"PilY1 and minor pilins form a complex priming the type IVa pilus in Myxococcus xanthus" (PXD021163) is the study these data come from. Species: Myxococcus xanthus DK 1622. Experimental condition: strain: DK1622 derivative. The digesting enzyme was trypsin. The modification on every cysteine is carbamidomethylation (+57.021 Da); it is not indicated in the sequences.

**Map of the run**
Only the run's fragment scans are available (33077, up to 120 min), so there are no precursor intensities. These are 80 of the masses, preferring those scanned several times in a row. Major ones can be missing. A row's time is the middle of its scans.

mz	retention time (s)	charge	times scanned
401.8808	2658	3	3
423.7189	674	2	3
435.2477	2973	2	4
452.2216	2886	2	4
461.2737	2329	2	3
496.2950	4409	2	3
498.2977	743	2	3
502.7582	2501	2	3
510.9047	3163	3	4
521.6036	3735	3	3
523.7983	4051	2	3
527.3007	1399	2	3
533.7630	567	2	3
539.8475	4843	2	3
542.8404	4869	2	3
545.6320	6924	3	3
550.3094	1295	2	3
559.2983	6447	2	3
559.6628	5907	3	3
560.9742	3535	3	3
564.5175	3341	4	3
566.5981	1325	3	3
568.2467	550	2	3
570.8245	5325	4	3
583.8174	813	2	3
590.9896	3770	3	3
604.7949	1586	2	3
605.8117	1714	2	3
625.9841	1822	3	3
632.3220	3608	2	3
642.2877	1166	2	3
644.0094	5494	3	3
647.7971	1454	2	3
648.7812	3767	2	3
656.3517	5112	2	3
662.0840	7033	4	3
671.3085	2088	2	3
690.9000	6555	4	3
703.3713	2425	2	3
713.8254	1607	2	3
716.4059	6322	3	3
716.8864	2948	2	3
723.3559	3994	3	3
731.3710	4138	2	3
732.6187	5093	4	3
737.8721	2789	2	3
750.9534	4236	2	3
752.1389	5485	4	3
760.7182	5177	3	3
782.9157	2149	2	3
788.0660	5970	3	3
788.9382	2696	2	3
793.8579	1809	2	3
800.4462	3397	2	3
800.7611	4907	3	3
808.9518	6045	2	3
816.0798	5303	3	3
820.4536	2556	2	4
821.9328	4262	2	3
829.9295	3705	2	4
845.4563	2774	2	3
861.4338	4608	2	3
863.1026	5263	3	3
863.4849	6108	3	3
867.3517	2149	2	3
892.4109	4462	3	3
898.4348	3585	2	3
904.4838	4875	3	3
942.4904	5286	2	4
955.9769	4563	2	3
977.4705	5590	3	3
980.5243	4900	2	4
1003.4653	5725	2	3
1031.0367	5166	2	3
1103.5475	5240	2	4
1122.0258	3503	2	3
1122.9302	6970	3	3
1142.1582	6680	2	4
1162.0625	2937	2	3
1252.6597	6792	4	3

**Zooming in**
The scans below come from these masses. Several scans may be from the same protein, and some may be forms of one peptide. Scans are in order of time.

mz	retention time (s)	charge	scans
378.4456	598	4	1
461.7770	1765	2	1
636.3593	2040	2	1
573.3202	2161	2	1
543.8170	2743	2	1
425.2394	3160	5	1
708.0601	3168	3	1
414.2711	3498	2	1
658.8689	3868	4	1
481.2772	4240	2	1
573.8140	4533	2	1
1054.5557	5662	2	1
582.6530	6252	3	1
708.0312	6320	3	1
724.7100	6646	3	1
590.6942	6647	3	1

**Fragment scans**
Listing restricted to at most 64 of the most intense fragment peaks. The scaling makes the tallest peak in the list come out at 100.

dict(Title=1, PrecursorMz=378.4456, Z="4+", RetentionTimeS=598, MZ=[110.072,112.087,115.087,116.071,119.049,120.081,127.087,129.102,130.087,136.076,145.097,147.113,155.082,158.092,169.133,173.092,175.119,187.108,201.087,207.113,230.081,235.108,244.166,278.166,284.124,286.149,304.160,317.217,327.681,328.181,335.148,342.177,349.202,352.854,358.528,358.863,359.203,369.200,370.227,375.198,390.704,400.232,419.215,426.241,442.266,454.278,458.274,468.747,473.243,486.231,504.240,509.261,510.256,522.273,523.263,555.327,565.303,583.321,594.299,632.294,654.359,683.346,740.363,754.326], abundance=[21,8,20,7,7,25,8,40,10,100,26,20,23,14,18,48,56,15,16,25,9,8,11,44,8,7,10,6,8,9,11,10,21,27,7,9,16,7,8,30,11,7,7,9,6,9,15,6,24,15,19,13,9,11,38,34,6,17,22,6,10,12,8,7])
Likeliest peptide: KRDPEGPVGAEAER, 99%
Protein: Tetratricopeptide repeat protein (MXAN_0765, Q1DE92)
Identified fragments:
m/z 175.119: y1
m/z 304.160: y2
m/z 375.198: y3
m/z 504.240: y4
m/z 632.294: y6
m/z 400.232: b3
m/z 683.346: b6
m/z 342.177: b6++
m/z 390.704: b7++
m/z 468.747: b9++
m/z 158.092: y1-NH3
m/z 286.149: y2-H2O
m/z 486.231: y4-H2O
m/z 112.087: imm R-NH3

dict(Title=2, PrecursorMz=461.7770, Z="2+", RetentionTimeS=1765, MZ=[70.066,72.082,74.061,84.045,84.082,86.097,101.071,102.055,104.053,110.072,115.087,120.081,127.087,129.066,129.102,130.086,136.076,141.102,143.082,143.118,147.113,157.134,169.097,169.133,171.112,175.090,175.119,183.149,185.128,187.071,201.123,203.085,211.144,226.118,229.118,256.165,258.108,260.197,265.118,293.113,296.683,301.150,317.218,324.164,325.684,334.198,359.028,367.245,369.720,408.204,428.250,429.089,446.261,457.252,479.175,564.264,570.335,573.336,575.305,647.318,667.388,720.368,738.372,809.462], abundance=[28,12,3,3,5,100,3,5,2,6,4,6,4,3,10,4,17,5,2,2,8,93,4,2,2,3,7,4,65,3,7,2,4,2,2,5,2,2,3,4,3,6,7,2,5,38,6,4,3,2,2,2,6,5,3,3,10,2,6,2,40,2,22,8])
Likeliest peptide: LAAPLRPQG, 99%
Protein: Tetratricopeptide repeat protein (MXAN_0765, Q1DE92)
Identified fragments:
m/z 301.150: y3
m/z 457.252: y4
m/z 570.335: y5
m/z 667.388: y6
m/z 334.198: y6++
m/z 369.720: y7++
m/z 809.462: y8
m/z 185.128: b2
m/z 256.165: b3
m/z 187.071: y2-NH3
m/z 325.684: y6-NH3++
m/z 157.134: a2
m/z 115.087: internal-AA-CO
m/z 141.102: internal-AP-CO
m/z 143.082: internal-AA
m/z 169.097: internal-AP
m/z 183.149: internal-PL-CO
m/z 211.144: internal-PL
m/z 226.118: internal-PQ
m/z 367.245: internal-PLR
m/z 70.066: imm P
m/z 84.045: imm Q-NH3
m/z 86.097: imm L/I
m/z 101.071: imm Q

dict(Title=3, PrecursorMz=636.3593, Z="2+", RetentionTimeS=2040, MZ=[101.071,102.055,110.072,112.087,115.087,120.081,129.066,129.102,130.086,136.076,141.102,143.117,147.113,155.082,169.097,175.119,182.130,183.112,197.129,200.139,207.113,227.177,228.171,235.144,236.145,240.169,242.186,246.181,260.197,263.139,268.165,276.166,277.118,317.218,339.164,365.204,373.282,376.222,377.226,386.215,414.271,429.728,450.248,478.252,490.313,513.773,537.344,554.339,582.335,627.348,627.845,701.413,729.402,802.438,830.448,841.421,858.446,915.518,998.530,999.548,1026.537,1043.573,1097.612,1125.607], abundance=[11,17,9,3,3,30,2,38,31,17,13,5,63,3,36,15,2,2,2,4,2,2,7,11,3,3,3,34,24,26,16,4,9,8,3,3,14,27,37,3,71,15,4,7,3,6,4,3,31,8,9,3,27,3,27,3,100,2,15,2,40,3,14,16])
Likeliest peptide: RASAPVFEPAVK, 99%
Protein: Tetratricopeptide repeat protein (MXAN_0765, Q1DE92)
Identified fragments:
m/z 147.113: y1
m/z 246.181: y2
m/z 317.218: y3
m/z 414.271: y4
m/z 386.215: b4
m/z 582.335: b6
m/z 729.402: b7
m/z 365.204: b7++
m/z 858.446: b8
m/z 429.728: b8++
m/z 478.252: b9++
m/z 1026.537: b10
m/z 513.773: b10++
m/z 1125.607: b11
m/z 129.102: y1-H2O
m/z 130.086: y1-NH3
m/z 228.171: y2-H2O
m/z 841.421: b8-NH3
m/z 554.339: a6
m/z 701.413: a7
m/z 830.448: a8
m/z 1097.612: a11
m/z 627.348: p-H2O++
m/z 627.845: p-NH3++
m/z 141.102: internal-AP-CO
m/z 169.097: internal-AP
m/z 197.129: internal-PV
m/z 268.165: internal-APV
m/z 277.118: internal-FE
m/z 102.055: imm E
m/z 112.087: imm R-NH3
m/z 120.081: imm F

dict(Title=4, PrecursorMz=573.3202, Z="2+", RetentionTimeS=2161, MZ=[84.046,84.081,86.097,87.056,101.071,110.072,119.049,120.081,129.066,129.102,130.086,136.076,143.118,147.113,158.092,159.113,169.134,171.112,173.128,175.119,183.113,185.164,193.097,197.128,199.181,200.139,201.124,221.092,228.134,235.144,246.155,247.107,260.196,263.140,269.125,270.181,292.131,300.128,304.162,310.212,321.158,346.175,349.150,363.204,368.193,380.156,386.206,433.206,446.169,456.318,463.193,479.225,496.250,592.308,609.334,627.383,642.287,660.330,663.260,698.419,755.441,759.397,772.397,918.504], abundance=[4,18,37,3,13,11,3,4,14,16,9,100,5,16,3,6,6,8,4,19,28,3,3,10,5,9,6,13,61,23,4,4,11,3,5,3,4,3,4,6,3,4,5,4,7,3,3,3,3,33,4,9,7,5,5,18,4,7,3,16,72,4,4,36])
Likeliest peptide: GAVYGAGNPVIK, 99%
Protein: HPr kinase/phosphorylase (hprK, Q1CY36)
Identified fragments:
m/z 147.113: y1
m/z 260.196: y2
m/z 456.318: y4
m/z 627.383: y6
m/z 698.419: y7
m/z 755.441: y8
m/z 918.504: y9
m/z 129.066: b2
m/z 228.134: b3
m/z 129.102: y1-H2O
m/z 130.086: y1-NH3
m/z 101.071: a2
m/z 200.139: a3
m/z 143.118: internal-AV-CO
m/z 169.134: internal-PV-CO
m/z 171.112: internal-AV
m/z 193.097: internal-YG-CO
m/z 197.128: internal-PV
m/z 221.092: internal-YG
m/z 235.144: internal-VY-CO
m/z 263.140: internal-VY
m/z 269.125: internal-GNP
m/z 292.131: internal-YGA
m/z 300.128: internal-GAGN
m/z 310.212: internal-PVI
m/z 349.150: internal-YGAG
m/z 368.193: internal-GNPV
m/z 84.081: imm K-NH3
m/z 86.097: imm L/I
m/z 87.056: imm N
m/z 136.076: imm Y

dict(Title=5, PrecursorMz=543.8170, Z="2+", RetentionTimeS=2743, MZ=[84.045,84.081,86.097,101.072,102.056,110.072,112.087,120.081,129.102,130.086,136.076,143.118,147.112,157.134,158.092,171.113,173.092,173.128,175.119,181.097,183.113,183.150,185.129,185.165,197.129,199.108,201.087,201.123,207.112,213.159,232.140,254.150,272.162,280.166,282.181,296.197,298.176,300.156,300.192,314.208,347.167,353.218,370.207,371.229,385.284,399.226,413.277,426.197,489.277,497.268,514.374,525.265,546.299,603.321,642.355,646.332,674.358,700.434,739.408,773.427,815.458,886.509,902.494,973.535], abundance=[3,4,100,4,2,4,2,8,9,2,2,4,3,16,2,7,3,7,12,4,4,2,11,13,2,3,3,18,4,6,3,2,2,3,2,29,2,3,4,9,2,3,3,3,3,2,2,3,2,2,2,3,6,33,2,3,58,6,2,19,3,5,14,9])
Likeliest peptide: LSLVAGGGGLSR, 99%
Protein: HPr kinase/phosphorylase (hprK, Q1CY36)
Identified fragments:
m/z 175.119: y1
m/z 489.277: y5
m/z 546.299: y6
m/z 603.321: y7
m/z 674.358: y8
m/z 773.427: y9
m/z 886.509: y10
m/z 973.535: y11
m/z 201.123: b2
m/z 314.208: b3
m/z 413.277: b4
m/z 158.092: y1-NH3
m/z 183.113: b2-H2O
m/z 296.197: b3-H2O
m/z 173.128: a2
m/z 385.284: a4
m/z 143.118: internal-VA-CO
m/z 171.113: internal-VA
m/z 185.165: internal-LV-CO
m/z 213.159: internal-LV
m/z 282.181: internal-SLV-H2O
m/z 300.192: internal-SLV
m/z 371.229: internal-SLVA
m/z 86.097: imm L/I
m/z 112.087: imm R-NH3

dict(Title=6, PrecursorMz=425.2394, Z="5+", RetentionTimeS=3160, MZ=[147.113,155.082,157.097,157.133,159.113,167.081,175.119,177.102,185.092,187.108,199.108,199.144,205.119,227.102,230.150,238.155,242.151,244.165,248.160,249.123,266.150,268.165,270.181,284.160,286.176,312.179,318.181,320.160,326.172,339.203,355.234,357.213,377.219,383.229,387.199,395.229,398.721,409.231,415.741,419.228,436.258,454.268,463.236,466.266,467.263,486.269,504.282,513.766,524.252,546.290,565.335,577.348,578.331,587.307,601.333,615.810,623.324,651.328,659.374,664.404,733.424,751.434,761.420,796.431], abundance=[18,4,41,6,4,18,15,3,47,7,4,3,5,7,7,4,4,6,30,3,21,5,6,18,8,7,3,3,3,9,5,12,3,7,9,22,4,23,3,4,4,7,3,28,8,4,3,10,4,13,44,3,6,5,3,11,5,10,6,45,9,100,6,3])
Likeliest peptide: IQKPGLALAGFTEHLHPHR, 99%
Protein: HPr kinase/phosphorylase (hprK, Q1CY36)
Identified fragments:
m/z 175.119: y1
m/z 312.179: y2
m/z 409.231: y3
m/z 205.119: y3++
m/z 546.290: y4
m/z 659.374: y5
m/z 796.431: y6
m/z 398.721: y6++
m/z 266.150: y6+++
m/z 513.766: y8++
m/z 615.810: y10++
m/z 651.328: y11++
m/z 242.151: b2

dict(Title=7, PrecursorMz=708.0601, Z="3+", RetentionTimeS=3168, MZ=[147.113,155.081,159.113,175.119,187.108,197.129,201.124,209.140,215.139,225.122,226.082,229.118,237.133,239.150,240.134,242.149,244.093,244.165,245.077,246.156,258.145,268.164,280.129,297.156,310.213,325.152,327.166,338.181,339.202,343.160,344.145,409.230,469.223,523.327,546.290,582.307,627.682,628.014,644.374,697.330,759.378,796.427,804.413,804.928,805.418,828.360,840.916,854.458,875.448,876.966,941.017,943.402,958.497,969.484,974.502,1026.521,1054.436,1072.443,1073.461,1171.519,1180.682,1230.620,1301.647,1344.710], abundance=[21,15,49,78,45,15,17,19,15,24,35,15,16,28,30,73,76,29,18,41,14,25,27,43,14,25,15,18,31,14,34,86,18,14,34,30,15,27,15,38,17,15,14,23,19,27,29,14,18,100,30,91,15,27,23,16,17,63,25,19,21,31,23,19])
The same neutral mass as scan 6, in a different charge state and at about the same time. The peaks in common include that scan's b2, y1, y3, y4 and y6.
Likeliest peptide: IQKPGLALAGFTEHLHPHR, 99%
Protein: HPr kinase/phosphorylase (hprK, Q1CY36)
Identified fragments:
m/z 175.119: y1
m/z 409.230: y3
m/z 546.290: y4
m/z 796.427: y6
m/z 1026.521: y8
m/z 1230.620: y10
m/z 1301.647: y11
m/z 876.966: y16++
m/z 941.017: y17++
m/z 627.682: y17+++
m/z 242.149: b2
m/z 225.122: b2-NH3
m/z 1180.682: b12-NH3
m/z 268.164: internal-PGL
m/z 339.202: internal-PGLA
m/z 523.327: internal-PGLALA
m/z 628.014: y17+++ isotope

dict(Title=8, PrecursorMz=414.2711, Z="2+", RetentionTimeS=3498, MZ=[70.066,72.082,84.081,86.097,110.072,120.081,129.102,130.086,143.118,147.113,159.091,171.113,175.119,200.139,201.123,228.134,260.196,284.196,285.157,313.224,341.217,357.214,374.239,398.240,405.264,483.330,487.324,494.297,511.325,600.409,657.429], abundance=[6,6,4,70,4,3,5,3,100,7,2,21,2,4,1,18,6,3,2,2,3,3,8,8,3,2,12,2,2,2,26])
Likeliest peptide: GLGIINIK, 99%
Protein: HPr kinase/phosphorylase (hprK, Q1CY36)
Identified fragments:
m/z 147.113: y1
m/z 260.196: y2
m/z 374.239: y3
m/z 487.324: y4
m/z 600.409: y5
m/z 657.429: y6
m/z 171.113: b2
m/z 228.134: b3
m/z 341.217: b4
m/z 129.102: y1-H2O
m/z 130.086: y1-NH3
m/z 357.214: y3-NH3
m/z 143.118: a2
m/z 200.139: a3
m/z 313.224: a4
m/z 405.264: p-H2O++
m/z 284.196: internal-LGI
m/z 398.240: internal-GIIN
m/z 84.081: imm K-NH3
m/z 86.097: imm L/I

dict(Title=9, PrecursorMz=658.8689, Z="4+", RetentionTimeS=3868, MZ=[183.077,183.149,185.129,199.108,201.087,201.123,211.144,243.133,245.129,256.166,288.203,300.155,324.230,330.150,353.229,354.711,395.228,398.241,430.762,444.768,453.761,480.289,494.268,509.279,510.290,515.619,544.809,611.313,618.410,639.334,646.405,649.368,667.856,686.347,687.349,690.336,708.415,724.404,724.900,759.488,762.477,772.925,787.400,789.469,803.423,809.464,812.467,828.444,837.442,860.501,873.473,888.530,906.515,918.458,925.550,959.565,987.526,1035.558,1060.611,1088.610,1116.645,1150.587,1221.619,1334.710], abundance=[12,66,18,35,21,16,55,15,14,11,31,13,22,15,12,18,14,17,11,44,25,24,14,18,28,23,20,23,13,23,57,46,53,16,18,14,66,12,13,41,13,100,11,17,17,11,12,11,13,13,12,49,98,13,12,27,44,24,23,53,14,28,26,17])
Likeliest peptide: VPRPPVLEAEPILADEPTPGRPGPK, 99%
Protein: Tetratricopeptide repeat protein (MXAN_0765, Q1DE92)
Identified fragments:
m/z 398.241: y4
m/z 708.415: y7
m/z 354.711: y7++
m/z 809.464: y8
m/z 906.515: y9
m/z 453.761: y9++
m/z 1035.558: y10
m/z 1150.587: y11
m/z 1221.619: y12
m/z 611.313: y12++
m/z 1334.710: y13
m/z 667.856: y13++
m/z 724.404: y14++
m/z 772.925: y15++
m/z 515.619: y15+++
m/z 837.442: y16++
m/z 353.229: b3
m/z 646.405: b6
m/z 759.488: b7
m/z 888.530: b8
m/z 444.768: b8++
m/z 959.565: b9
m/z 480.289: b9++
m/z 1088.610: b10
m/z 544.809: b10++
m/z 509.279: y10-H2O++
m/z 828.444: y16-H2O++
m/z 618.410: a6
m/z 1060.611: a10
m/z 183.077: internal-EA-H2O
m/z 183.149: internal-PI-CO
m/z 185.129: internal-LA
m/z 199.108: internal-PT
m/z 201.087: internal-EA
m/z 211.144: internal-PI
m/z 243.133: internal-LE
m/z 300.155: internal-LAD
m/z 324.230: internal-PIL
m/z 510.290: internal-PVLEA
m/z 639.334: internal-PVLEAE
m/z 724.900: y14++ isotope

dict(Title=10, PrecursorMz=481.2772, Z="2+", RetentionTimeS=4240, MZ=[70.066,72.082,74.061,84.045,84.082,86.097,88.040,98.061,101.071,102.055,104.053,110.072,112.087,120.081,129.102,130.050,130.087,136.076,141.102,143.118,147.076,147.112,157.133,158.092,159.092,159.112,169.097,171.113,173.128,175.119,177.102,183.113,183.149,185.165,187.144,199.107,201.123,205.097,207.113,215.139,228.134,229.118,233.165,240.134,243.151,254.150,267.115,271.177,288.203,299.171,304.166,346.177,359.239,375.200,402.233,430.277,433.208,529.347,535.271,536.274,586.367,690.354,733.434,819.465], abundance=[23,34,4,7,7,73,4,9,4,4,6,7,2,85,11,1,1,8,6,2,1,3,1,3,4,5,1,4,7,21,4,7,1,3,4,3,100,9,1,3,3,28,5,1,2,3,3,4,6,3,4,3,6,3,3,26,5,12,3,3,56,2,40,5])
Likeliest peptide: DLFGVAAIR, 99%
Protein: HPr kinase/phosphorylase (hprK, Q1CY36)
Identified fragments:
m/z 175.119: y1
m/z 288.203: y2
m/z 359.239: y3
m/z 430.277: y4
m/z 529.347: y5
m/z 586.367: y6
m/z 733.434: y7
m/z 229.118: b2
m/z 433.208: b4
m/z 158.092: y1-NH3
m/z 271.177: y2-NH3
m/z 88.040: a1
m/z 201.123: a2
m/z 143.118: internal-VA-CO
m/z 171.113: internal-VA
m/z 177.102: internal-FG-CO
m/z 205.097: internal-FG
m/z 228.134: internal-GVA
m/z 299.171: internal-GVAA
m/z 304.166: internal-FGV
m/z 375.200: internal-FGVA
m/z 72.082: imm V
m/z 86.097: imm L/I
m/z 112.087: imm R-NH3
m/z 120.081: imm F

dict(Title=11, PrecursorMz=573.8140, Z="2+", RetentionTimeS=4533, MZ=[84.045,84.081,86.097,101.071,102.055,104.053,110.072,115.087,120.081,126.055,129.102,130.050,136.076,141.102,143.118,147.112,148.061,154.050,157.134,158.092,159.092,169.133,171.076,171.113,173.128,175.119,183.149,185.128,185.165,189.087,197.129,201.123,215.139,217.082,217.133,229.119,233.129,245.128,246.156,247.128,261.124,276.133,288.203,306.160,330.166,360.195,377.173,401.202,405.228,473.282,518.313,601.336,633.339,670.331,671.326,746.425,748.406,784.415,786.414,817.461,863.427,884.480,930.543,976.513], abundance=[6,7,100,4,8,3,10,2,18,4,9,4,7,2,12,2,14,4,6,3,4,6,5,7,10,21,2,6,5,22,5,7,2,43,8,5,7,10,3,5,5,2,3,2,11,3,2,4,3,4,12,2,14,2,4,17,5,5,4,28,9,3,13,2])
Likeliest peptide: SEIALDLVMR, 99%
Protein: HPr kinase/phosphorylase (hprK, Q1CY36)
Identified fragments:
m/z 175.119: y1
m/z 306.160: y2
m/z 405.228: y3
m/z 518.313: y4
m/z 633.339: y5
m/z 746.425: y6
m/z 817.461: y7
m/z 930.543: y8
m/z 217.082: b2
m/z 330.166: b3
m/z 401.202: b4
m/z 158.092: y1-NH3
m/z 189.087: a2
m/z 157.134: internal-IA-CO
m/z 185.128: internal-IA
m/z 201.123: internal-LD-CO
m/z 229.119: internal-LD
m/z 84.045: imm E-H2O
m/z 86.097: imm L/I
m/z 102.055: imm E
m/z 104.053: imm M

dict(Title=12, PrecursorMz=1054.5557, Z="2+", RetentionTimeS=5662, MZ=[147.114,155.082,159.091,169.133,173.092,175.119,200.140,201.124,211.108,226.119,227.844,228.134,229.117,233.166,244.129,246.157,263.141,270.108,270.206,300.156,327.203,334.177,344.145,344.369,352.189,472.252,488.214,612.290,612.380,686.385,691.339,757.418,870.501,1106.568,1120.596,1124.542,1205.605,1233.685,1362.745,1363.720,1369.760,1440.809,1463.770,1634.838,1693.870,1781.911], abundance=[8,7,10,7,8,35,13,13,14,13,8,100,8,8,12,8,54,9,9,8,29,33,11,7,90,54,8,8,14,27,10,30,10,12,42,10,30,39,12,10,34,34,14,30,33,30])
Likeliest peptide: VQVFGNTEISYLATLPEAR, 99%
Protein: HPr kinase/phosphorylase (hprK, Q1CY36)
Identified fragments:
m/z 175.119: y1
m/z 246.157: y2
m/z 472.252: y4
m/z 686.385: y6
m/z 757.418: y7
m/z 870.501: y8
m/z 1120.596: y10
m/z 1233.685: y11
m/z 1463.770: y13
m/z 1634.838: y15
m/z 1781.911: y16
m/z 228.134: b2
m/z 327.203: b3
m/z 211.108: b2-NH3
m/z 200.140: a2
m/z 155.082: internal-AT-H2O
m/z 173.092: internal-AT
m/z 201.124: internal-IS

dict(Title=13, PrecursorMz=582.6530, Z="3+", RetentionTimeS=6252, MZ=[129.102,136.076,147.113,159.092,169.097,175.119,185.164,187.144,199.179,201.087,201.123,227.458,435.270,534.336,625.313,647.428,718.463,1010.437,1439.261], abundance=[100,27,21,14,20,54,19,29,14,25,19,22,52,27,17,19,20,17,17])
Likeliest peptide: EALLSGDVDQALVLFR, 90%
Protein: Tetratricopeptide repeat protein (MXAN_0765, Q1DE92)
Identified fragments:
m/z 175.119: y1
m/z 435.270: y3
m/z 534.336: y4
m/z 647.428: y5
m/z 718.463: y6
m/z 201.087: b2

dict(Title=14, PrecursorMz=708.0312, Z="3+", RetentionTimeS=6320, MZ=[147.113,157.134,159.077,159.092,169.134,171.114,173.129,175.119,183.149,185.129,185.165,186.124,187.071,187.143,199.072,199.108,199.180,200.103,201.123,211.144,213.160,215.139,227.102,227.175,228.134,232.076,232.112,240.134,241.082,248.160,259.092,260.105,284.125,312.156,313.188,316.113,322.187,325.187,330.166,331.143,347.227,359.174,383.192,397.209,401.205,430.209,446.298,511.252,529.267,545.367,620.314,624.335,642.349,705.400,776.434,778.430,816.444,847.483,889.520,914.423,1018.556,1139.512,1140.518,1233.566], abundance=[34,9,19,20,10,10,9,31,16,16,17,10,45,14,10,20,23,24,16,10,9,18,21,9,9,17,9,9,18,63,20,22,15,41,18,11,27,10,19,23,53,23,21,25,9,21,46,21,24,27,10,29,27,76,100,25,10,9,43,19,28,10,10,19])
Likeliest peptide: ESLAQLFGEEELACVVVTK, 99%
Protein: HPr kinase/phosphorylase (hprK, Q1CY36)
Identified fragments:
m/z 147.113: y1
m/z 248.160: y2
m/z 347.227: y3
m/z 446.298: y4
m/z 545.367: y5
m/z 705.400: y6
m/z 776.434: y7
m/z 889.520: y8
m/z 1018.556: y9
m/z 330.166: b3
m/z 401.205: b4
m/z 529.267: b5
m/z 642.349: b6
m/z 1233.566: b11
m/z 215.139: y4-NH3++
m/z 199.072: b2-H2O
m/z 312.156: b3-H2O
m/z 383.192: b4-H2O
m/z 511.252: b5-H2O
m/z 624.335: b6-H2O
m/z 157.134: internal-LA-CO
m/z 159.077: internal-GE-CO
m/z 173.129: internal-SL-CO
m/z 185.129: internal-LA
m/z 187.071: internal-GE
m/z 200.103: internal-AQ
m/z 201.123: internal-SL
m/z 232.076: internal-AC
m/z 232.112: internal-CV-CO
m/z 241.082: internal-EE-H2O
m/z 259.092: internal-EE
m/z 260.105: internal-CV
m/z 313.188: internal-LAQ
m/z 316.113: internal-GEE
m/z 331.143: internal-ACV
m/z 359.174: internal-CVV
m/z 430.209: internal-ACVV

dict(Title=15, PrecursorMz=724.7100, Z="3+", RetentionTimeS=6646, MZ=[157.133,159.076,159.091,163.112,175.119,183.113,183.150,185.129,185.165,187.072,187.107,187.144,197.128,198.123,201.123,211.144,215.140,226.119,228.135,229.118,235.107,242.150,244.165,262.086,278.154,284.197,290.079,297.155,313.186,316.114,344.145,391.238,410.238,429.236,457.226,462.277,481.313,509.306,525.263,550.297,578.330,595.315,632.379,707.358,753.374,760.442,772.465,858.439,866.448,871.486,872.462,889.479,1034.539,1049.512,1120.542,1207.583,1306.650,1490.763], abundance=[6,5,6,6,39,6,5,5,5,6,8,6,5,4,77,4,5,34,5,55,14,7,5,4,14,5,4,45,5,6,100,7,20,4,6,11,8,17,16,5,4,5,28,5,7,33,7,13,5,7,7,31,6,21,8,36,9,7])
Likeliest peptide: DLDIPQALVSACEGAGLALMK, 99%
Protein: HPr kinase/phosphorylase (hprK, Q1CY36)
Identified fragments:
m/z 278.154: y2
m/z 391.238: y3
m/z 462.277: y4
m/z 632.379: y6
m/z 760.442: y8
m/z 889.479: y9
m/z 1049.512: y10
m/z 525.263: y10++
m/z 1120.542: y11
m/z 1207.583: y12
m/z 1306.650: y13
m/z 1490.763: y15
m/z 858.439: y17++
m/z 229.118: b2
m/z 344.145: b3
m/z 457.226: b4
m/z 753.374: b7
m/z 866.448: b8
m/z 871.486: y9-H2O
m/z 872.462: y9-NH3
m/z 1034.539: b10-H2O
m/z 201.123: a2
m/z 429.236: a4
m/z 157.133: internal-AL-CO
m/z 159.076: internal-SA
m/z 183.150: internal-IP-CO
m/z 185.129: internal-AL
m/z 187.072: internal-EG
m/z 187.107: internal-VS
m/z 198.123: internal-PQ-CO
m/z 211.144: internal-IP
m/z 226.119: internal-PQ
m/z 242.150: internal-AGL
m/z 262.086: internal-CE-CO
m/z 284.197: internal-ALV
m/z 290.079: internal-CE
m/z 297.155: internal-PQA
m/z 313.186: internal-QAL
m/z 410.238: internal-IPQA
m/z 509.306: internal-PQALV

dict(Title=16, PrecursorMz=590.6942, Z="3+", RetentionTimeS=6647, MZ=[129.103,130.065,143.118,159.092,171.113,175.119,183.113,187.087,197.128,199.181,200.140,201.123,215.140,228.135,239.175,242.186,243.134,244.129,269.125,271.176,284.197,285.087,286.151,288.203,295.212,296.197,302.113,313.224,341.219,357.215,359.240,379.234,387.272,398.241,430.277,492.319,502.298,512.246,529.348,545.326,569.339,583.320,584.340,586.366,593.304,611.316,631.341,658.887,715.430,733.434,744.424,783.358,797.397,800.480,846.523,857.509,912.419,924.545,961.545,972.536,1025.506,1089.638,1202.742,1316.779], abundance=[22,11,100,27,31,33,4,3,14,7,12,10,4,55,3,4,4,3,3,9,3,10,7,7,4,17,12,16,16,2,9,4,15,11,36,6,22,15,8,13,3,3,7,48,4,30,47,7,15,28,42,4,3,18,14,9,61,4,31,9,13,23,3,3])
Compared with scan 10, this peptide measures about 808.52 Da heavier. Shared peaks include that scan's y1, y2, y3, y4, y5, y6 and y7.
Likeliest peptide: GLGIINIKDLFGVAAIR, 99%
Protein: HPr kinase/phosphorylase (hprK, Q1CY36)
Identified fragments:
m/z 175.119: y1
m/z 288.203: y2
m/z 359.240: y3
m/z 430.277: y4
m/z 529.348: y5
m/z 586.366: y6
m/z 733.434: y7
m/z 846.523: y8
m/z 961.545: y9
m/z 1089.638: y10
m/z 545.326: y10++
m/z 1316.779: y12
m/z 658.887: y12++
m/z 715.430: y13++
m/z 800.480: y15++
m/z 171.113: b2
m/z 228.135: b3
m/z 341.219: b4
m/z 924.545: b9
m/z 271.176: y2-NH3
m/z 569.339: y6-NH3
m/z 584.340: b11-NH3++
m/z 143.118: a2
m/z 200.140: a3
m/z 313.224: a4
m/z 242.186: internal-IK
m/z 244.129: internal-KD
m/z 284.197: internal-LGI
m/z 357.215: internal-IKD
m/z 398.241: internal-GIIN
Probably co-isolated: ERPEVWDILEDVIR [z=3] - b2 286.151, y3 387.272, y4 502.298, b4 512.246, b5 611.316, y5 631.341, y6 744.424, b6 797.397, y7 857.509, b7 912.419, y8 972.536, b8 1025.506

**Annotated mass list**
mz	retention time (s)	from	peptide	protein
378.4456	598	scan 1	KRDPEGPVGAEAER	Tetratricopeptide repeat protein (Q1DE92)
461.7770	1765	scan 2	LAAPLRPQG	Tetratricopeptide repeat protein (Q1DE92)
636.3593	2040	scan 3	RASAPVFEPAVK	Tetratricopeptide repeat protein (Q1DE92)
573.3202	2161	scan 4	GAVYGAGNPVIK	hprK
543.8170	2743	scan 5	LSLVAGGGGLSR	hprK
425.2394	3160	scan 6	IQKPGLALAGFTEHLHPHR	hprK
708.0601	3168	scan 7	IQKPGLALAGFTEHLHPHR	hprK
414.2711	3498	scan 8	GLGIINIK	hprK
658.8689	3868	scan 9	VPRPPVLEAEPILADEPTPGRPGPK	Tetratricopeptide repeat protein (Q1DE92)
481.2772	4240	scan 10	DLFGVAAIR	hprK
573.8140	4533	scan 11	SEIALDLVMR	hprK
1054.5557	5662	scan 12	VQVFGNTEISYLATLPEAR	hprK
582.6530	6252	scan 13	EALLSGDVDQALVLFR	Tetratricopeptide repeat protein (Q1DE92)
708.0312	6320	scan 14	ESLAQLFGEEELACVVVTK	hprK
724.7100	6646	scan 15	DLDIPQALVSACEGAGLALMK	hprK
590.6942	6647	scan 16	GLGIINIKDLFGVAAIR	hprK

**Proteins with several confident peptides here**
- Scans 1, 2, 3, 9 and 13: 5 peptides of Tetratricopeptide repeat protein (MXAN_0765, Q1DE92). These scans cover residues 42-78, 184-199 and 237-259 of its 259 residues.
- Scans 4, 5, 6, 7, 8, 10, 11, 12, 14, 15 and 16: 10 peptides of HPr kinase/phosphorylase (hprK, Q1CY36). These scans cover residues 19-30, 37-74, 77-116, 165-174, 191-202 and 209-225 of its 321 residues.